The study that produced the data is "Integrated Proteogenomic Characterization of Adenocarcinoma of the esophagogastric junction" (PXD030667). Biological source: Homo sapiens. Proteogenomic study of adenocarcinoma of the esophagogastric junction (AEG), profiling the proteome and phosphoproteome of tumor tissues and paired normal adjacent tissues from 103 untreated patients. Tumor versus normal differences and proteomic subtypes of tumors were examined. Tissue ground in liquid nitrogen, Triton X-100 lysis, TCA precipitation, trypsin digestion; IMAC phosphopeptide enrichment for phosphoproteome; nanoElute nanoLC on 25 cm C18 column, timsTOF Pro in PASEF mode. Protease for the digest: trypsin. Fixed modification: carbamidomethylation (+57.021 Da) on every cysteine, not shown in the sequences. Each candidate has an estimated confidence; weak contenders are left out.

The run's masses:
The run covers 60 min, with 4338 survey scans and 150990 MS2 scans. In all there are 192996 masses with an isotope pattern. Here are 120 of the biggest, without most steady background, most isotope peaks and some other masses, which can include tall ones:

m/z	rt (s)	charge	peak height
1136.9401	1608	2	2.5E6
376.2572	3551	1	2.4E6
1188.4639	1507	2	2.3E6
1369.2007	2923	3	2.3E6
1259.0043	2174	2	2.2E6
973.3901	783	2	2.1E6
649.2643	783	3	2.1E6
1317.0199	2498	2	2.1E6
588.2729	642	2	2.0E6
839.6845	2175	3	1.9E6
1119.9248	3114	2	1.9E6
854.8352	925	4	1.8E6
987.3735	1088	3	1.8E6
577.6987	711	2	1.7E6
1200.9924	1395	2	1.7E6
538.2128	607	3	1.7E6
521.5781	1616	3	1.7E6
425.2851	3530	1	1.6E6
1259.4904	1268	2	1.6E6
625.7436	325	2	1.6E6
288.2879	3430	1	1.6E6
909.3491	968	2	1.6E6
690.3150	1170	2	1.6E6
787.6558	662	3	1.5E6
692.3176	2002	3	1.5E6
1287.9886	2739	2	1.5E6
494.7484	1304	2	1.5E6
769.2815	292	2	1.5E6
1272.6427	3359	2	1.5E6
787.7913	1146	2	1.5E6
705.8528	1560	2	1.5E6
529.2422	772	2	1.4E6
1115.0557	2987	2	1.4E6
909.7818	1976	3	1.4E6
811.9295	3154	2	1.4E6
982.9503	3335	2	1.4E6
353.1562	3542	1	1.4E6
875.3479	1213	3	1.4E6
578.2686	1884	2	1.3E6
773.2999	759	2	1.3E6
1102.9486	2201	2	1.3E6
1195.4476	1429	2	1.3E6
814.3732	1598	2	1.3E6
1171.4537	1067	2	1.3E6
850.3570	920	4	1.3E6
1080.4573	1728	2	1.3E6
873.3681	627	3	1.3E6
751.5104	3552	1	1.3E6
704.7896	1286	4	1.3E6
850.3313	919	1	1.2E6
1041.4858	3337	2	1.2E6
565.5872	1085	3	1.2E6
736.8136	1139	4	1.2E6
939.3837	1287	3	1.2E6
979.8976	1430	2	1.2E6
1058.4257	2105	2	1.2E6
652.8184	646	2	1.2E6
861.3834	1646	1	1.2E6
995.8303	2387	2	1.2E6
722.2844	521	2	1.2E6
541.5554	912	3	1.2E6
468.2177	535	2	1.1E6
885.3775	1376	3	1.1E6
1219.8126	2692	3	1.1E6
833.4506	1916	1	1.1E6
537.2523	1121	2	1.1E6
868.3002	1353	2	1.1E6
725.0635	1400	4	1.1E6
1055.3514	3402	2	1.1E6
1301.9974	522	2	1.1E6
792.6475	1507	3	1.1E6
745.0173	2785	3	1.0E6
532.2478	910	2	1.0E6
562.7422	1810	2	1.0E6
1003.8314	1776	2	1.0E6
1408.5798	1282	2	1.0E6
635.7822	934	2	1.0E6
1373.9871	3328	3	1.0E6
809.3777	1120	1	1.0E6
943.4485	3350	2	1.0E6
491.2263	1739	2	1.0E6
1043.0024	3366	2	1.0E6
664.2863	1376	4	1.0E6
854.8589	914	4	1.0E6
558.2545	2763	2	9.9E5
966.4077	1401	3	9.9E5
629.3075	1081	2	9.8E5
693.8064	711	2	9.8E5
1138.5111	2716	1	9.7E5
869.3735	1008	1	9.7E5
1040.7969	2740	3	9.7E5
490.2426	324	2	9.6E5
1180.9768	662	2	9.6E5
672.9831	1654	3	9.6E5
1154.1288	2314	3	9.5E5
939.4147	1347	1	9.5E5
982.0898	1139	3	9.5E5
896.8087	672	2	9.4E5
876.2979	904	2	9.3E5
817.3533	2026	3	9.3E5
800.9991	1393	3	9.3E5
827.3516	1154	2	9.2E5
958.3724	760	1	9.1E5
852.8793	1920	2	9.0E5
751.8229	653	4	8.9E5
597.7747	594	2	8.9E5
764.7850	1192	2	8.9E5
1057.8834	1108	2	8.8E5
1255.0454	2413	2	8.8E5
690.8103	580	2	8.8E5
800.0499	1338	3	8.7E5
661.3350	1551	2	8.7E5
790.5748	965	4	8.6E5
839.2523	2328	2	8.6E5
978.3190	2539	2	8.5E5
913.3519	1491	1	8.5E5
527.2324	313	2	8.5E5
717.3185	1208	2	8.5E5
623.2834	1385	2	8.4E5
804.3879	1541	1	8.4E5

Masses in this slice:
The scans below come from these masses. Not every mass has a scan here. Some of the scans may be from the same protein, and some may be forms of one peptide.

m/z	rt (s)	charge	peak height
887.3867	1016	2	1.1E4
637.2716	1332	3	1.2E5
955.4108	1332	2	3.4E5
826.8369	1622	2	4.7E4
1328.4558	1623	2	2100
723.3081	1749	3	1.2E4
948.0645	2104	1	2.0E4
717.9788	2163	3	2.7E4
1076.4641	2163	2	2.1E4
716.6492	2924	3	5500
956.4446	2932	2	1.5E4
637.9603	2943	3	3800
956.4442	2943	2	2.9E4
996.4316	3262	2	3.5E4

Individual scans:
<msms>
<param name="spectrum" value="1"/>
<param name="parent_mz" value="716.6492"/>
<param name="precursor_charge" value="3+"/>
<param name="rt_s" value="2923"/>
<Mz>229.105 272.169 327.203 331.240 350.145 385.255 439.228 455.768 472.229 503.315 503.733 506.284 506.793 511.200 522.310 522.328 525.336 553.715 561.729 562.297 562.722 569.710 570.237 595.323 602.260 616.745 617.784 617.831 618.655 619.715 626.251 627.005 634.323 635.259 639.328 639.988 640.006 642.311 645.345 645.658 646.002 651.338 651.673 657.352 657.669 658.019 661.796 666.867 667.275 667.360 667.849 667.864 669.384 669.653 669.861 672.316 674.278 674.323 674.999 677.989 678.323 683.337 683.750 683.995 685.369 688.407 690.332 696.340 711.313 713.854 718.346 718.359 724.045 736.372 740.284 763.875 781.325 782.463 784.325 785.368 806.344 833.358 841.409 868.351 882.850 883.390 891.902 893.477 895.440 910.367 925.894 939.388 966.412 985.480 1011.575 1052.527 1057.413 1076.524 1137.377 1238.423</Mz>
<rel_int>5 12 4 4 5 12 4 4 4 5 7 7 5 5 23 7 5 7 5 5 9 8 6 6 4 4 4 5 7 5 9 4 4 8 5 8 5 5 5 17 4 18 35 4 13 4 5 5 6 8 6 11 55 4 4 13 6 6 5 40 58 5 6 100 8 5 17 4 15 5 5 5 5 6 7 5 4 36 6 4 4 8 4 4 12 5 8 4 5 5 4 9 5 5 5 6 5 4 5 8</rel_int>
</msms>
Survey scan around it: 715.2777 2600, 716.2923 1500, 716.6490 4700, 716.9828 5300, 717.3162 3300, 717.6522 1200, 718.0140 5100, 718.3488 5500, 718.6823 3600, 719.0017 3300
Peak annotations:
- 272.169: y2
- 385.255: y3
- 522.310: y4
- 669.384: y5
- 782.463: y6
- 455.768: y7^2+
- 1011.575: y8
- 506.284: y8^2+
- 1137.377: b9
- 1238.423: b10
- 619.715: b10^2+
- 683.750: b11^2+
- 740.284: b12^2+
- 893.477: y7-NH3
- 562.297: y9-NH3^2+
- 763.875: y13-H3PO4^2+
- 781.325: b7-H3PO4
- 910.367: b8-H3PO4
- 833.358: b14-H3PO4^2+
- 683.995: precursor-H3PO4^3+
Plausible peptides:
#1 RLSS[+79.9663]TSS[+79.9663]EETQLFHIPR (prob. 0.20)
#2 RLSS[+79.9663]TS[+79.9663]SEETQLFHIPR (prob. 0.20)
#3 RLS[+79.9663]STSS[+79.9663]EETQLFHIPR (prob. 0.15)
#4 RLS[+79.9663]STS[+79.9663]SEETQLFHIPR (prob. 0.15)
Source protein: Prominin-2 (PROM2, Q8N271), if the peptide is right

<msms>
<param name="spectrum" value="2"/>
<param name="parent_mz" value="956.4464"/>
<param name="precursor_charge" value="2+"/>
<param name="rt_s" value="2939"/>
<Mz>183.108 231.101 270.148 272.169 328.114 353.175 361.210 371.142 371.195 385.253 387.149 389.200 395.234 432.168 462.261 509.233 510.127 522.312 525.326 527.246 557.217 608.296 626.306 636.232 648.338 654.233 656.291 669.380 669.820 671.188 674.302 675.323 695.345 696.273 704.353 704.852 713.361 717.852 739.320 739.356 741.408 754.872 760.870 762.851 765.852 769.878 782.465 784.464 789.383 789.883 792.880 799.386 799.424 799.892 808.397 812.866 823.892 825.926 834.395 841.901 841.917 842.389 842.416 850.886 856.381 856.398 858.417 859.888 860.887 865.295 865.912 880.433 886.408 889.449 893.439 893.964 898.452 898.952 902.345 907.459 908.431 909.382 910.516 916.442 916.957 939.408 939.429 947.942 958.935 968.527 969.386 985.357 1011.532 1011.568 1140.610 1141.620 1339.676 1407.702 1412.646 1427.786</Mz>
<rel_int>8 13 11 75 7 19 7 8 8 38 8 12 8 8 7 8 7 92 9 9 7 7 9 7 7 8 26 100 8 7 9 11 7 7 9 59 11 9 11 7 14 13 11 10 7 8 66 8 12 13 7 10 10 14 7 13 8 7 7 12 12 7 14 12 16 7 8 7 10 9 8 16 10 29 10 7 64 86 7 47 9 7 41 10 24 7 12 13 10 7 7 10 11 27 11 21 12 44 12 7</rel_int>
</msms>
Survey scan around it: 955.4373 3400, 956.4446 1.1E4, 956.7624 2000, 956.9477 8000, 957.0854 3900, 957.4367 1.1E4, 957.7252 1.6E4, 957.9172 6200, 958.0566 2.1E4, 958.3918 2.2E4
Peak annotations:
- 272.169: y2
- 385.253: y3
- 522.312: y4
- 669.380: y5
- 782.465: y6
- 910.516: y7
- 1011.568: y8
- 1140.610: y9
- 812.866: y13^2+
- 856.381: y14^2+
- 389.200: b4
- 713.361: y12-H3PO4^2+
- 907.459: precursor-H3PO4^2+
Plausible peptides:
#1 LSSTSS[+79.9663]EETQLFHIPR (prob. 0.60)
#2 LSSTS[+79.9663]SEETQLFHIPR (prob. 0.40)
Source protein: Prominin-2 (PROM2, Q8N271)

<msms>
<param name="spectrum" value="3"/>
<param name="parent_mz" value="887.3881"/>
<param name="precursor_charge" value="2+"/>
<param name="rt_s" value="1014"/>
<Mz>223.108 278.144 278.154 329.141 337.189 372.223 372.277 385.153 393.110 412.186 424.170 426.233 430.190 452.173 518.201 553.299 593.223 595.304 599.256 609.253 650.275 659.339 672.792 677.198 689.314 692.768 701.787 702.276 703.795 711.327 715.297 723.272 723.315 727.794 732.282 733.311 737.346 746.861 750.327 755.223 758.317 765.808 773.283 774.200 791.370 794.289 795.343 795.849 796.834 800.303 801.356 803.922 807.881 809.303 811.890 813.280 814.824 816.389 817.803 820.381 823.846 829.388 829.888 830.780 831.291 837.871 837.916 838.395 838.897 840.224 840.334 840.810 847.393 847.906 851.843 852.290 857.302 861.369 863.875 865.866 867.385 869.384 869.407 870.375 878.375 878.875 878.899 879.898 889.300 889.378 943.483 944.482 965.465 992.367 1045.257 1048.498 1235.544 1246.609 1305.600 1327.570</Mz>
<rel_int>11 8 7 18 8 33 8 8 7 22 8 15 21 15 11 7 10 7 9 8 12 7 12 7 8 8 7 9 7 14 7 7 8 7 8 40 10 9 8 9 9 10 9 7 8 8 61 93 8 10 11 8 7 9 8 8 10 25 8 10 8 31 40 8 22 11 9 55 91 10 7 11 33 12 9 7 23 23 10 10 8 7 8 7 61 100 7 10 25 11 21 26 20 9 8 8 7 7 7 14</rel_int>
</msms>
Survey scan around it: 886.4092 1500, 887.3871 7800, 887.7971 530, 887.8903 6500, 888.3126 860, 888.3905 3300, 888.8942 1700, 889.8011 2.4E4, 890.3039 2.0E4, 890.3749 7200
Peak annotations: -
Plausible peptides: unknown

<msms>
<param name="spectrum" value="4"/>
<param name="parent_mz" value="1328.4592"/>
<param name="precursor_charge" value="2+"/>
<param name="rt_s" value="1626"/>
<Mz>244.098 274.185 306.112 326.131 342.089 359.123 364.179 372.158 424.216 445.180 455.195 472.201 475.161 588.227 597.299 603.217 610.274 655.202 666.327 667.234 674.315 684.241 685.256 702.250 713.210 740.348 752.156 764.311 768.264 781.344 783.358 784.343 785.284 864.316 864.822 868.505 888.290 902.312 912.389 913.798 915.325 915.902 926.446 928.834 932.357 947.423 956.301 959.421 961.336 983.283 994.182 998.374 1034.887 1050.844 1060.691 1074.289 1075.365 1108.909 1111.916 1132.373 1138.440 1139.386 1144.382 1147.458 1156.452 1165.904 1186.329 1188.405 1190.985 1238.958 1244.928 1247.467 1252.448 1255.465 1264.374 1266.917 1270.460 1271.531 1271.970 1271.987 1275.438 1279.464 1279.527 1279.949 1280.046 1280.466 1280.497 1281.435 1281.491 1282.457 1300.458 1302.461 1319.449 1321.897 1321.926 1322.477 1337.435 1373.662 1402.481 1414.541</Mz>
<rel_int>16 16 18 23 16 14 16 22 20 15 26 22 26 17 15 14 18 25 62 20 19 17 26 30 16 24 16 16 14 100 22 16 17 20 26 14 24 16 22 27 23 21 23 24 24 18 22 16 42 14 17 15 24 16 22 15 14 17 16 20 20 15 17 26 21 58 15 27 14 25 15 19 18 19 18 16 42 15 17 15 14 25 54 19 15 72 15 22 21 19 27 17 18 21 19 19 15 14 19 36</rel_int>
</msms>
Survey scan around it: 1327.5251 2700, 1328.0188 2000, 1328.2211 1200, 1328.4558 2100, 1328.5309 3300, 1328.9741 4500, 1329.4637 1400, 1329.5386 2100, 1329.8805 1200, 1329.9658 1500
Peak annotations: -
Plausible peptides: unknown

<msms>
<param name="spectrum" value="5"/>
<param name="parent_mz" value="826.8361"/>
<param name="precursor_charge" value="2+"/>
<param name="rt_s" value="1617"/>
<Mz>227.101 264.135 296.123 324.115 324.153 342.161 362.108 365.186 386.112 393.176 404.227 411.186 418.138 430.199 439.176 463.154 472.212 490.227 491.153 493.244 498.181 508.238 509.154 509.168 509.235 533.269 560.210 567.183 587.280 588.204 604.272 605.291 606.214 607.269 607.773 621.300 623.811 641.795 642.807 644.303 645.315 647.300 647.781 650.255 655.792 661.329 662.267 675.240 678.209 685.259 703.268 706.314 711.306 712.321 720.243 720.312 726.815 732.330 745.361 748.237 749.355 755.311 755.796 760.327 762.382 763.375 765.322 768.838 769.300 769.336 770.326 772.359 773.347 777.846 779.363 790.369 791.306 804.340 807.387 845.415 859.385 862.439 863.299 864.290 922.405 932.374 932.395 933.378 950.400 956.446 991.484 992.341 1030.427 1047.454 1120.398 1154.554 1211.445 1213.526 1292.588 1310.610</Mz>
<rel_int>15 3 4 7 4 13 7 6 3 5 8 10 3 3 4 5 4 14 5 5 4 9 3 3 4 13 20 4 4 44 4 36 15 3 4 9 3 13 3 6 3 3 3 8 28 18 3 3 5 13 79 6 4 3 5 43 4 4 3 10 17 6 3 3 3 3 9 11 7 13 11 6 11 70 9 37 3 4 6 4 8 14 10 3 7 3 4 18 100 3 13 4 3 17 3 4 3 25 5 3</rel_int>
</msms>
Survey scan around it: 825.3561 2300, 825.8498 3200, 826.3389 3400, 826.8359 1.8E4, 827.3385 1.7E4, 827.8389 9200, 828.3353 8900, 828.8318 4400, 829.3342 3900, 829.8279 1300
Peak annotations:
- 342.161: y3
- 606.214: y5
- 703.268: y6
- 863.299: y7
- 992.341: y8
- 1120.398: y9
- 404.227: b3
- 533.269: b4
- 661.329: b5
- 790.369: b6
- 950.400: b7
- 1047.454: b8
- 769.300: b12^2+
- 227.101: y2-H2O
- 324.153: y3-H2O
- 411.186: y4-H3PO4
- 491.153: y4-H2O
- 508.238: y5-H3PO4
- 588.204: y5-H2O
- 605.291: y6-H3PO4
- 685.259: y6-H2O
- 765.322: y7-H3PO4
- 644.303: b5-NH3
- 772.359: b6-H2O
- 773.347: b6-NH3
- 932.395: b7-H2O
- 933.378: b7-NH3
- 1030.427: b8-NH3
- 1213.526: b10-H3PO4
- 607.269: b10-H3PO4^2+
- 655.792: b11-H3PO4^2+
- 720.312: b12-H3PO4^2+
- 922.405: a7
- 777.846: precursor-H3PO4^2+
- 362.108: int(PPS[+79.9663])
- 418.138: int(QEC)
- 607.773: b10-H3PO4^2+ 13C
Plausible peptides:
#1 KFQEQECPPS[+79.9663]PEP (prob. 0.99)
Source protein: Ras-related protein R-Ras2 (RRAS2, P62070)

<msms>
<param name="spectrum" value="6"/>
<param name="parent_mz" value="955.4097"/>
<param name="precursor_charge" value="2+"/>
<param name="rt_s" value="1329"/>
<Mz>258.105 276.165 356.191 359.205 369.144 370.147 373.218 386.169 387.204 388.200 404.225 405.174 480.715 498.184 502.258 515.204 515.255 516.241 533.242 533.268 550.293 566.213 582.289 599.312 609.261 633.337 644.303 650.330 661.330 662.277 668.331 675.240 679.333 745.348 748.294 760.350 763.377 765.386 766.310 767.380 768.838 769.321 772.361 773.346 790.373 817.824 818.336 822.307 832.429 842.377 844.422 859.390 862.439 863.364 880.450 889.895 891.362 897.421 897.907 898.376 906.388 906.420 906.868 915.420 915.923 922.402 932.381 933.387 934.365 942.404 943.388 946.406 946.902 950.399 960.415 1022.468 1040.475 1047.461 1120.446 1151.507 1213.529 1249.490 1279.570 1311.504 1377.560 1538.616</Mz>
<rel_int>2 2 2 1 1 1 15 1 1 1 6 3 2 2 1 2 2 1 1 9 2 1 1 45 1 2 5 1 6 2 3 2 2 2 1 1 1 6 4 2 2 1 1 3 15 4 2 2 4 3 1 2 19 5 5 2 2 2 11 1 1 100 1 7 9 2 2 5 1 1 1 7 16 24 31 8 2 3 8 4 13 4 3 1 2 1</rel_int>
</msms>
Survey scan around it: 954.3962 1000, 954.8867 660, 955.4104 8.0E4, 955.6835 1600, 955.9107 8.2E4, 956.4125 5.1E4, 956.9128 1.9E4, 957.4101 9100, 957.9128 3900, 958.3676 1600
Against scan 5, this peptide measures about 257.15 Da heavier. Recurring here: scan 5's b3, b4, b5, b6, b7 and b8. Moved by the same mass: that scan's y3 to 599.312 (y5 here), y5 to 863.364 (y7 here), y6 to 960.415 (y8 here), y7 to 1120.446 (y9 here), y8 to 1249.490 (y10 here).
Peak annotations:
- 373.218: y3
- 502.258: y4
- 599.312: y5
- 766.310: y6
- 863.364: y7
- 960.415: y8
- 480.715: y8^2+
- 1120.446: y9
- 1249.490: y10
- 1377.560: y11
- 891.362: y14^2+
- 276.165: b2
- 404.225: b3
- 533.268: b4
- 661.330: b5
- 790.373: b6
- 950.399: b7
- 1047.461: b8
- 1311.504: b10
- 817.824: b13^2+
- 356.191: y3-NH3
- 582.289: y5-NH3
- 668.331: y6-H3PO4
- 748.294: y6-H2O
- 765.386: y7-H3PO4
- 862.439: y8-H3PO4
- 942.404: y8-H2O
- 943.388: y8-NH3
- 1022.468: y9-H3PO4
- 1151.507: y10-H3PO4
- 1279.570: y11-H3PO4
- 842.377: y14-H3PO4^2+
- 387.204: b3-NH3
- 515.255: b4-H2O
- 516.241: b4-NH3
- 644.303: b5-NH3
- 772.361: b6-H2O
- 773.346: b6-NH3
- 932.381: b7-H2O
- 933.387: b7-NH3
- 1213.529: b10-H3PO4
- 768.838: b13-H3PO4^2+
- 633.337: a5
- 922.402: a7
- 906.420: precursor-H3PO4^2+
- 946.406: precursor-H2O^2+
- 946.902: precursor-NH3^2+
- 258.105: int(QE)
- 386.169: int(QEQ)
- 405.174: int(FQE)
- 515.204: int(QEQE)
Plausible peptides:
#1 KFQEQECPPS[+79.9663]PEPTR (prob. 0.99)
Source protein: Ras-related protein R-Ras2 (RRAS2, P62070)

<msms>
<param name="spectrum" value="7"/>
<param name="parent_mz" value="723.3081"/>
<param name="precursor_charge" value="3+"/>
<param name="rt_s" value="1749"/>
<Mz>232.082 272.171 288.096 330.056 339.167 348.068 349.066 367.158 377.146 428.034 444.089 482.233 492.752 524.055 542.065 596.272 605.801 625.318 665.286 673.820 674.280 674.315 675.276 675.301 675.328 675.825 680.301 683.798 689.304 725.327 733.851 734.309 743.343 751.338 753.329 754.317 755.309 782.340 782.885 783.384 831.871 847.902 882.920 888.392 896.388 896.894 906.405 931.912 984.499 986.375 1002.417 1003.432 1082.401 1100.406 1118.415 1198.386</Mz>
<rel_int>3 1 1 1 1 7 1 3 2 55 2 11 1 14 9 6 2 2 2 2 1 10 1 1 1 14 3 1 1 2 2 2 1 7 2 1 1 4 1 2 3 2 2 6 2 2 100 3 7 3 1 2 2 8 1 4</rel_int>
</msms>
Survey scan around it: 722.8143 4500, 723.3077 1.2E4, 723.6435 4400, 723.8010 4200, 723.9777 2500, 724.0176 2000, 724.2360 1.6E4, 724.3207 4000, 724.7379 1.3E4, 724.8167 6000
Peak annotations:
- 689.304: y12^2+
- 782.340: y14^2+
- 831.871: y15^2+
- 896.388: y16^2+
- 931.912: y17^2+
- 665.286: y18^3+
- 377.146: b4
- 680.301: y12-H2O^2+
- 675.825: y13-H3PO4^2+
- 782.885: y15-H3PO4^2+
- 882.920: y17-H3PO4^2+
- 288.096: b3-H2O
- 783.384: y15-H3PO4^2+ 13C
- 896.894: y16^2+ 13C
Plausible peptides:
#1 SSMAEVDAAM[+15.9949]AARPHS[+79.9663]IDGR (prob. 0.90)
Source protein: Heterogeneous nuclear ribonucleoproteins A2/B1 (HNRNPA2B1, P22626)

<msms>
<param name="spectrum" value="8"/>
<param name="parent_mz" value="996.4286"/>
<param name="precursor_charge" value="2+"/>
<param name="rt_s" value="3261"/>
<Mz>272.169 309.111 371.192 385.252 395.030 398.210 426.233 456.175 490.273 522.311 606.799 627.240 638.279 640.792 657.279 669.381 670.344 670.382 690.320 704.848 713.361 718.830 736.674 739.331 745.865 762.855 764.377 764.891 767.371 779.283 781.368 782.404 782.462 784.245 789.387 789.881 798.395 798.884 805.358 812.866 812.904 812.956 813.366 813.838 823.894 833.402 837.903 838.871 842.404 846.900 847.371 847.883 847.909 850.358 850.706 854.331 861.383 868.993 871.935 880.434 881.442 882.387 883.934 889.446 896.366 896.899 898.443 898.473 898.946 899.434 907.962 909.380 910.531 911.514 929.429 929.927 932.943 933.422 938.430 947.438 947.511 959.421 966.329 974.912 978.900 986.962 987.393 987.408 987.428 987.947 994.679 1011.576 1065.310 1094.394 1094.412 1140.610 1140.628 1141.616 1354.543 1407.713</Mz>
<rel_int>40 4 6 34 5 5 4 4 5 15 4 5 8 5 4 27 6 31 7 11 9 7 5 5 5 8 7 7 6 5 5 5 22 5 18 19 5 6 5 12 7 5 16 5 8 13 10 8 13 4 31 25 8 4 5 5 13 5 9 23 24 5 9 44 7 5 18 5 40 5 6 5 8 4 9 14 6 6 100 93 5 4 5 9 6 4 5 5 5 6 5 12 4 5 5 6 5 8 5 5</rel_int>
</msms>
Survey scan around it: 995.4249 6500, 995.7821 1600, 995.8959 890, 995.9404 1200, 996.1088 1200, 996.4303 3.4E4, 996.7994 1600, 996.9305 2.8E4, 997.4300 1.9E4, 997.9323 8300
Peak annotations:
- 272.169: y2
- 385.252: y3
- 522.311: y4
- 669.381: y5
- 782.462: y6
- 910.531: y7
- 1011.576: y8
- 1140.610: y9
- 718.830: y11^2+
- 812.866: y13^2+
- 896.366: y14^2+
- 909.380: b15^2+
- 713.361: y12-H3PO4^2+
- 847.371: y14-H3PO4^2+
- 371.192: b4-H3PO4
- 947.438: precursor-H3PO4^2+
- 987.428: precursor-H2O^2+
- 813.366: y13^2+ 13C
- 1141.616: y9 13C
Plausible peptides:
#1 LSS[+79.9663]TSS[+79.9663]EETQLFHIPR (prob. 0.75)
#2 LSS[+79.9663]TS[+79.9663]SEETQLFHIPR (prob. 0.10)
Source protein: Prominin-2 (PROM2, Q8N271)

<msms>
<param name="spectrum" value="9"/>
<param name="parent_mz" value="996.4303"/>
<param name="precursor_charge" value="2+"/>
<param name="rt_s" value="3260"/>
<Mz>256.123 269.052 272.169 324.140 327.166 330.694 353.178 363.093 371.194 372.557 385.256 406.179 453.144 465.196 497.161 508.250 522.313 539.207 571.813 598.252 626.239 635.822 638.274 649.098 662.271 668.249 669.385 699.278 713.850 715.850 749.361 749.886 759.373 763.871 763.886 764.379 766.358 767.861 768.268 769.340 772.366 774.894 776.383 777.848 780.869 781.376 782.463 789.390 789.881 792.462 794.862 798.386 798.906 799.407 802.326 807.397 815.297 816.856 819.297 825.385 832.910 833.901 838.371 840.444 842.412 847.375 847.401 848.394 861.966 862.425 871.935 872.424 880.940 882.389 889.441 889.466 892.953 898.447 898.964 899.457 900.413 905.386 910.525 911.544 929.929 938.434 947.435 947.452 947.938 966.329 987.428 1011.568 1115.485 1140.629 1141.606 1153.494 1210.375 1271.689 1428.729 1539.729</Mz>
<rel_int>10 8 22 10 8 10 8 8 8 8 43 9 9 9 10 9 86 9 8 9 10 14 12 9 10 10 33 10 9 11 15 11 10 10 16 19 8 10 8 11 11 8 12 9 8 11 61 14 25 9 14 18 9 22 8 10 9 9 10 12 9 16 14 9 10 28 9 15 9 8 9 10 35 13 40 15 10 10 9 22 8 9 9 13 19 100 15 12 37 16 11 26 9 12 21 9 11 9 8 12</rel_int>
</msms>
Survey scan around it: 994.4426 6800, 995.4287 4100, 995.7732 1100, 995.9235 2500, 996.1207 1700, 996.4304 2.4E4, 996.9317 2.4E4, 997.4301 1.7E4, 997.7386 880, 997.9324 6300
Peak annotations:
- 272.169: y2
- 385.256: y3
- 522.313: y4
- 669.385: y5
- 782.463: y6
- 910.525: y7
- 1011.568: y8
- 1140.629: y9
- 1210.375: b10
- 763.886: y13-H3PO4^2+
- 807.397: y14-H3PO4^2+
- 847.375: y14-H2O^2+
- 371.194: b4-H3PO4
- 947.435: precursor-H3PO4^2+
- 987.428: precursor-H2O^2+
Plausible peptides:
#1 LS[+79.9663]STS[+79.9663]SEETQLFHIPR (prob. 0.25)
#2 LS[+79.9663]STSS[+79.9663]EETQLFHIPR (prob. 0.20)
#3 LSS[+79.9663]TS[+79.9663]SEETQLFHIPR (prob. 0.15)
#4 LSS[+79.9663]TSS[+79.9663]EETQLFHIPR (prob. 0.15)
Source protein: Prominin-2 (PROM2, Q8N271), if the peptide is right

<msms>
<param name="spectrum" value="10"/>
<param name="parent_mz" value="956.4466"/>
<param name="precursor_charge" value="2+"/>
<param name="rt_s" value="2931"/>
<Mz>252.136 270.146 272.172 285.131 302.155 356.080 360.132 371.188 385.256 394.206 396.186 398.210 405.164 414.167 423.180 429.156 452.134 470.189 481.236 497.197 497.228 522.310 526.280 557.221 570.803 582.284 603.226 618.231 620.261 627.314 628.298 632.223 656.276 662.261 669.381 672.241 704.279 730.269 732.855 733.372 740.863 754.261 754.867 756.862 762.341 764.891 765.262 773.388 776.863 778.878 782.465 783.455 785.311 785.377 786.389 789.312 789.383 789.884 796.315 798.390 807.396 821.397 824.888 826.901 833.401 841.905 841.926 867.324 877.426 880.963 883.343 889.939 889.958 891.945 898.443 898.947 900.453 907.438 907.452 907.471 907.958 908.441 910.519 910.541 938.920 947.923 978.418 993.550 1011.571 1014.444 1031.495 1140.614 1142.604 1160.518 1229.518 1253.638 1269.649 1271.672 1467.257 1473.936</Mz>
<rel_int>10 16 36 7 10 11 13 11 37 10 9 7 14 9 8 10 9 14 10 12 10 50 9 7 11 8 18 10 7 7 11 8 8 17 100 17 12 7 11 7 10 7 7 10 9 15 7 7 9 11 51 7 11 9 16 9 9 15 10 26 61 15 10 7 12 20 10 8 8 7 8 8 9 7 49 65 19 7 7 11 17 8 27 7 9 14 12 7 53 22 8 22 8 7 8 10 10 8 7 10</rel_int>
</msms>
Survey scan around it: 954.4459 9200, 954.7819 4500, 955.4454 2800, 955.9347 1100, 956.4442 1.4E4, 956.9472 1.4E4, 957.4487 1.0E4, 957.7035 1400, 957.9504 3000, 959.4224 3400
Peak annotations:
- 272.172: y2
- 385.256: y3
- 522.310: y4
- 669.381: y5
- 782.465: y6
- 910.519: y7
- 1011.571: y8
- 1140.614: y9
- 570.803: y9^2+
- 1269.649: y10
- 762.341: y12^2+
- 993.550: y8-H2O
- 807.396: y14-H3PO4^2+
- 270.146: b3-H2O
- 371.188: b4-H2O
- 754.261: b7-H2O
- 907.452: precursor-H3PO4^2+
- 947.923: precursor-NH3^2+
Plausible peptides:
#1 LSSTS[+79.9663]SEETQLFHIPR (prob. 0.40)
#2 LSSTSS[+79.9663]EETQLFHIPR (prob. 0.35)
#3 LSS[+79.9663]TSSEETQLFHIPR (prob. 0.10)
#4 LSST[+79.9663]SSEETQLFHIPR (prob. 0.10)
Source protein: Prominin-2 (PROM2, Q8N271)

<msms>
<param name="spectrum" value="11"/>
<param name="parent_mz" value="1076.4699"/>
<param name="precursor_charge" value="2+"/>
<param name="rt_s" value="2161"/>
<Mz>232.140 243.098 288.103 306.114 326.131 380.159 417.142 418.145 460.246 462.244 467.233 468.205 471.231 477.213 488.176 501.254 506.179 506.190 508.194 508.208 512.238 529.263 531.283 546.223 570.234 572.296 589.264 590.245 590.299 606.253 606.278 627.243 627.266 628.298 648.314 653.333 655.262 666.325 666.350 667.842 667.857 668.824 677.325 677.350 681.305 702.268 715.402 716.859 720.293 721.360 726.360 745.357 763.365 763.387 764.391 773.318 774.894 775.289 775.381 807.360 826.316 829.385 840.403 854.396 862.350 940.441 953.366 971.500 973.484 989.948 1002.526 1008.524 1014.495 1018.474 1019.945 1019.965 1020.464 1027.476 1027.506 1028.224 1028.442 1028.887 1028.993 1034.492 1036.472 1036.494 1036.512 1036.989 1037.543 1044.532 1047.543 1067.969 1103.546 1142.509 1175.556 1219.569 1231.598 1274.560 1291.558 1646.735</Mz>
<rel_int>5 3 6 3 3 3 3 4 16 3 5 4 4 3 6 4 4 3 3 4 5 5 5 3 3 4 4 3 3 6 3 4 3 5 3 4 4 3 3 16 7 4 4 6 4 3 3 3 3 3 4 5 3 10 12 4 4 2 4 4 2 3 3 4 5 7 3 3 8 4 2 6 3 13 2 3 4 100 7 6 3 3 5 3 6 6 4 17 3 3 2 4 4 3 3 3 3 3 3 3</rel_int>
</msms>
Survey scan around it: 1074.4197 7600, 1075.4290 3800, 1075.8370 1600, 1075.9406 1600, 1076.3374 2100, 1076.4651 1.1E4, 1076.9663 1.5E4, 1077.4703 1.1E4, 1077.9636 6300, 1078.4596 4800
Peak annotations:
- 232.140: y2
- 460.246: y4
- 627.243: y5
- 681.305: y12^2+
- 1646.735: y15
- 306.114: b3
- 506.190: b5
- 720.293: b7
- 862.350: b9
- 1291.558: b13
- 529.263: y5-H3PO4
- 666.325: y6-H3PO4
- 763.387: y7-H3PO4
- 1142.509: y10-NH3
- 531.283: y10-H3PO4^2+
- 667.842: y13-H3PO4^2+
- 774.894: y15-H3PO4^2+
- 288.103: b3-H2O
- 488.176: b5-H2O
- 702.268: b7-H2O
- 773.318: b8-H2O
- 1274.560: b13-NH3
- 854.396: b17-H3PO4^2+
- 940.441: b19-H3PO4^2+
- 1027.476: precursor-H3PO4^2+
- 1067.969: precursor-NH3^2+
- 418.145: int(HS[+79.9663]I)
Plausible peptides:
#1 SSMAEVDAAMAARPHS[+79.9663]IDGR (prob. 0.99)
Source protein: Heterogeneous nuclear ribonucleoproteins A2/B1 (HNRNPA2B1, P22626)

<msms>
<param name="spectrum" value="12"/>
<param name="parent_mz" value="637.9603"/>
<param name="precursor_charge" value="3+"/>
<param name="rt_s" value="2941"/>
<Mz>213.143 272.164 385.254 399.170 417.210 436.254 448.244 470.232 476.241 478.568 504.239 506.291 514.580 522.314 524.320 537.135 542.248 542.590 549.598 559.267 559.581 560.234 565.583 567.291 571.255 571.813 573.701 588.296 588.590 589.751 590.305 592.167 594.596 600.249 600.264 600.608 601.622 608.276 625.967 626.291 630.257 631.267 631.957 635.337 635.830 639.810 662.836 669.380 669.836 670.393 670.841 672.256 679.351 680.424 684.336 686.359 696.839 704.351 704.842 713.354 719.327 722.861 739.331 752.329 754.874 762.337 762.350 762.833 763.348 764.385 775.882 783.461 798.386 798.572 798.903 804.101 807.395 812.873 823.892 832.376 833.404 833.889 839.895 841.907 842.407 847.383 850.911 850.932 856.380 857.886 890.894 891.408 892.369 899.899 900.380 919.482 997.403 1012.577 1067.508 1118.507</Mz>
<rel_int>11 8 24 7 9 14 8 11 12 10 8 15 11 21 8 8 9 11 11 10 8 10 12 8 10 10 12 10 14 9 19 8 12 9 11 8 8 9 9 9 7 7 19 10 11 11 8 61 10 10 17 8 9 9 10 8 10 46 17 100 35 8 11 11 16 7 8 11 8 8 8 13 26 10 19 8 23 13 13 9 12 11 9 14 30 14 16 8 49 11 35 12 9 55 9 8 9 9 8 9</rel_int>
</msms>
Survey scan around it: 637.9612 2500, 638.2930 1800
Peak annotations:
- 385.254: y3
- 522.314: y4
- 669.380: y5
- 506.291: y8^2+
- 635.337: y10^2+
- 762.350: y12^2+
- 812.873: y13^2+
- 542.248: y13^3+
- 856.380: y14^2+
- 899.899: y15^2+
- 476.241: b5
- 669.836: y11-H3PO4^2+
- 713.354: y12-H3PO4^2+
- 807.395: y14-H3PO4^2+
- 847.383: y14-H2O^2+
- 850.911: y15-H3PO4^2+
- 890.894: y15-H2O^2+
- 891.408: y15-NH3^2+
- 631.957: precursor-H2O^3+
Plausible peptides:
#1 LSSTSS[+79.9663]EETQLFHIPR (prob. 0.80)
#2 LSSTS[+79.9663]SEETQLFHIPR (prob. 0.15)
Source protein: Prominin-2 (PROM2, Q8N271)

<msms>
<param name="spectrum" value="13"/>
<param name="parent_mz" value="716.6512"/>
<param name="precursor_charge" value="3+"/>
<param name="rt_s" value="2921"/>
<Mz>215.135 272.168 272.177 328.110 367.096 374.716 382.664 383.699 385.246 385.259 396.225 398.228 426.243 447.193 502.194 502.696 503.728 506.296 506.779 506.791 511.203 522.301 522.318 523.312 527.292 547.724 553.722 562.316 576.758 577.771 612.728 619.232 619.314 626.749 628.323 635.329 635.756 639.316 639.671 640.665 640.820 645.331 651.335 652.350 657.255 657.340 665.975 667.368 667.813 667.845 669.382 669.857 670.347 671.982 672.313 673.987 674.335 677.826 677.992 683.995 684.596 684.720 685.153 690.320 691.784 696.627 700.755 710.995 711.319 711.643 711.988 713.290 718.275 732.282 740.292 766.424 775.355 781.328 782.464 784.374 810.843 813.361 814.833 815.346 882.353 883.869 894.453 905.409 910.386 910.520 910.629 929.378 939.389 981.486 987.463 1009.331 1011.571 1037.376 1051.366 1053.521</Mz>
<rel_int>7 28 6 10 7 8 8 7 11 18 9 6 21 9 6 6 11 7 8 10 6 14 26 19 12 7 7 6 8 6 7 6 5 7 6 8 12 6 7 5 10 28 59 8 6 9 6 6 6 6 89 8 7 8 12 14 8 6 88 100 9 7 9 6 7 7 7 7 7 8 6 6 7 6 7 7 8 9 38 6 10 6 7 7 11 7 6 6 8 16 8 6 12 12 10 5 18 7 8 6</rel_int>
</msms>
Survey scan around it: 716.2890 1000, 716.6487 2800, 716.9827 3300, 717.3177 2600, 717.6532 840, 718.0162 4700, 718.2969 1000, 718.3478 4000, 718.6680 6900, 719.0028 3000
Peak annotations:
- 272.168: y2
- 385.259: y3
- 522.318: y4
- 669.382: y5
- 782.464: y6
- 910.520: y7
- 1011.571: y8
- 506.296: y8^2+
- 635.329: y10^2+
- 740.292: b12^2+
- 882.353: b14^2+
- 652.350: y5-NH3
- 669.857: y11-H3PO4^2+
- 426.243: b4-H3PO4
- 527.292: b5-H3PO4
- 781.328: b7-H3PO4
- 683.995: precursor-H3PO4^3+
Plausible peptides:
#1 RLSS[+79.9663]TSS[+79.9663]EETQLFHIPR (prob. 0.25)
#2 RLSS[+79.9663]TS[+79.9663]SEETQLFHIPR (prob. 0.20)
#3 RLS[+79.9663]STSS[+79.9663]EETQLFHIPR (prob. 0.15)
#4 RLS[+79.9663]STS[+79.9663]SEETQLFHIPR (prob. 0.10)
Source protein: Prominin-2 (PROM2, Q8N271), if the peptide is right

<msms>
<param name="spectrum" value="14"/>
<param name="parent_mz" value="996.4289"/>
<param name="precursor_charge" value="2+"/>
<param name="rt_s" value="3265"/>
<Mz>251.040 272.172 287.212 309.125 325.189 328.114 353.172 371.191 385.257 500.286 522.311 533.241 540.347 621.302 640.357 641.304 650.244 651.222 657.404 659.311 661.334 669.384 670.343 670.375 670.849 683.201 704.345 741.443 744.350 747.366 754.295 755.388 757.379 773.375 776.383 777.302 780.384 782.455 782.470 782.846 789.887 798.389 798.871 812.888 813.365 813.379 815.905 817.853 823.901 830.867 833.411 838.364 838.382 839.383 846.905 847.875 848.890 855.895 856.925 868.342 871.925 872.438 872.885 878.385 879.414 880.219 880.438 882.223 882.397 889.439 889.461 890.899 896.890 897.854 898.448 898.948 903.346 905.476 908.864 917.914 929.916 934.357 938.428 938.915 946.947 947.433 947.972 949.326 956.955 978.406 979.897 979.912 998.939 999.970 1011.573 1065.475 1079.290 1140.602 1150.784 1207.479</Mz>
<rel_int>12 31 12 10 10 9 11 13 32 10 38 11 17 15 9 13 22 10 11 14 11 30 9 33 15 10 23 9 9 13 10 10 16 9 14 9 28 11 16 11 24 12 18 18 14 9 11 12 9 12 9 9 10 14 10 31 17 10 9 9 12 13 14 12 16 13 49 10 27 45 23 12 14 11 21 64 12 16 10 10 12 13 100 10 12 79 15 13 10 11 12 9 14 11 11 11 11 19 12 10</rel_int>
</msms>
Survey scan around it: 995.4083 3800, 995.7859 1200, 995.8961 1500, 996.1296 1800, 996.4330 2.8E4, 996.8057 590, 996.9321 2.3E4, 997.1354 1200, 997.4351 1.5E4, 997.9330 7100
Peak annotations:
- 272.172: y2
- 385.257: y3
- 522.311: y4
- 669.384: y5
- 782.470: y6
- 1011.573: y8
- 670.343: y11-NH3^2+
- 890.899: y15-H3PO4^2+
- 371.191: b4-H3PO4
- 947.433: precursor-H3PO4^2+
- 670.849: y11-NH3^2+ 13C
Plausible peptides:
#1 LSST[+79.9663]S[+79.9663]SEETQLFHIPR (prob. 0.15)
#2 LS[+79.9663]STS[+79.9663]SEETQLFHIPR (prob. 0.15)
#3 LS[+79.9663]STSS[+79.9663]EETQLFHIPR (prob. 0.10)
#4 LSST[+79.9663]SS[+79.9663]EETQLFHIPR (prob. 0.10)
Source protein: Prominin-2 (PROM2, Q8N271), if the peptide is right

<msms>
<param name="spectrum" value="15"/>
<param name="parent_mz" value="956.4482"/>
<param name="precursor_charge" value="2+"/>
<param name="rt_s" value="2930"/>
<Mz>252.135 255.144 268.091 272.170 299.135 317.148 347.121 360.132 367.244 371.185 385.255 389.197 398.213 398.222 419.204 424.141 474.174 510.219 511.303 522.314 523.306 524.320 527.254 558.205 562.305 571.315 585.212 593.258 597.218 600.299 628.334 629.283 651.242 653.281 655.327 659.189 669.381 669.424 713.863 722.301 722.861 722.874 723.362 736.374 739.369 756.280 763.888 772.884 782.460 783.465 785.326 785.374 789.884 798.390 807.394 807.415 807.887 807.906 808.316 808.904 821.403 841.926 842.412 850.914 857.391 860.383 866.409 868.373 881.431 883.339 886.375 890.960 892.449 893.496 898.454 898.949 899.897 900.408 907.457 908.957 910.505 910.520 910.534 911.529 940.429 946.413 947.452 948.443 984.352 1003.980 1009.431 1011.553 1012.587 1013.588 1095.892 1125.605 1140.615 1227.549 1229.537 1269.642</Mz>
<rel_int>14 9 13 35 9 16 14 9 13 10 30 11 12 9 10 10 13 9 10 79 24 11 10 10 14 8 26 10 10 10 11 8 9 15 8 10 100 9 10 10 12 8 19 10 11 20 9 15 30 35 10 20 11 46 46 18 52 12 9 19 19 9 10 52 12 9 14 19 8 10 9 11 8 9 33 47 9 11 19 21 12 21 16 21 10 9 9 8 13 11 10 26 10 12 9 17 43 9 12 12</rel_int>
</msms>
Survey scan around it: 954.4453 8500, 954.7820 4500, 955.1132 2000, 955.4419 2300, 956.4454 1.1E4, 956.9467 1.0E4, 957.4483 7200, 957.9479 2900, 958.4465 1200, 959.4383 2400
Peak annotations:
- 272.170: y2
- 385.255: y3
- 522.314: y4
- 669.381: y5
- 782.460: y6
- 910.520: y7
- 1011.553: y8
- 1140.615: y9
- 1269.642: y10
- 772.884: y13^2+
- 899.897: y15^2+
- 255.144: y2-NH3
- 367.244: y3-H2O
- 893.496: y7-NH3
- 562.305: y9-NH3^2+
- 763.888: y13-H2O^2+
- 807.394: y14-H3PO4^2+
- 850.914: y15-H3PO4^2+
- 371.185: b4-H3PO4
- 984.352: b9-H2O
- 860.383: b15-H2O^2+
- 907.457: precursor-H3PO4^2+
- 947.452: precursor-H2O^2+
- 398.213: int(LFH)
- 511.303: int(LFHI)
- 911.529: y7 13C
Plausible peptides:
#1 LSS[+79.9663]TSSEETQLFHIPR (prob. 0.35)
#2 LSSTSS[+79.9663]EETQLFHIPR (prob. 0.25)
#3 LSSTS[+79.9663]SEETQLFHIPR (prob. 0.25)
#4 LSST[+79.9663]SSEETQLFHIPR (prob. 0.10)
Source protein: Prominin-2 (PROM2, Q8N271)

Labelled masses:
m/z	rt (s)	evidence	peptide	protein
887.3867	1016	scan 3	no label	-
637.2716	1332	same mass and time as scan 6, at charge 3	KFQEQECPPS[+79.9663]PEPTR	RRAS2
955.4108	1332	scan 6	KFQEQECPPS[+79.9663]PEPTR	RRAS2
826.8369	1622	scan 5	KFQEQECPPS[+79.9663]PEP	RRAS2
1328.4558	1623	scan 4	no label	-
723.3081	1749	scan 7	SSMAEVDAAM[+15.9949]AARPHS[+79.9663]IDGR	HNRNPA2B1
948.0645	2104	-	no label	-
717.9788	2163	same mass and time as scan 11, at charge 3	SSMAEVDAAMAARPHS[+79.9663]IDGR	HNRNPA2B1
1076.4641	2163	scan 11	SSMAEVDAAMAARPHS[+79.9663]IDGR	HNRNPA2B1
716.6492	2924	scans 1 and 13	RLSS[+79.9663]TSS[+79.9663]EETQLFHIPR (only a guess)	PROM2, if the peptide is right
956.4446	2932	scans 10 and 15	LSSTS[+79.9663]SEETQLFHIPR (site uncertain)	PROM2
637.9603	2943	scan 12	LSSTSS[+79.9663]EETQLFHIPR (site uncertain)	PROM2
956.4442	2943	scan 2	LSSTSS[+79.9663]EETQLFHIPR (site uncertain)	PROM2
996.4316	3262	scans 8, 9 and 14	LSS[+79.9663]TSS[+79.9663]EETQLFHIPR (site uncertain)	PROM2

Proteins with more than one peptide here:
- Scans 5 and 6: 2 peptides of Ras-related protein R-Ras2 (RRAS2, P62070). These scans cover residues 177-191 of its 204 residues.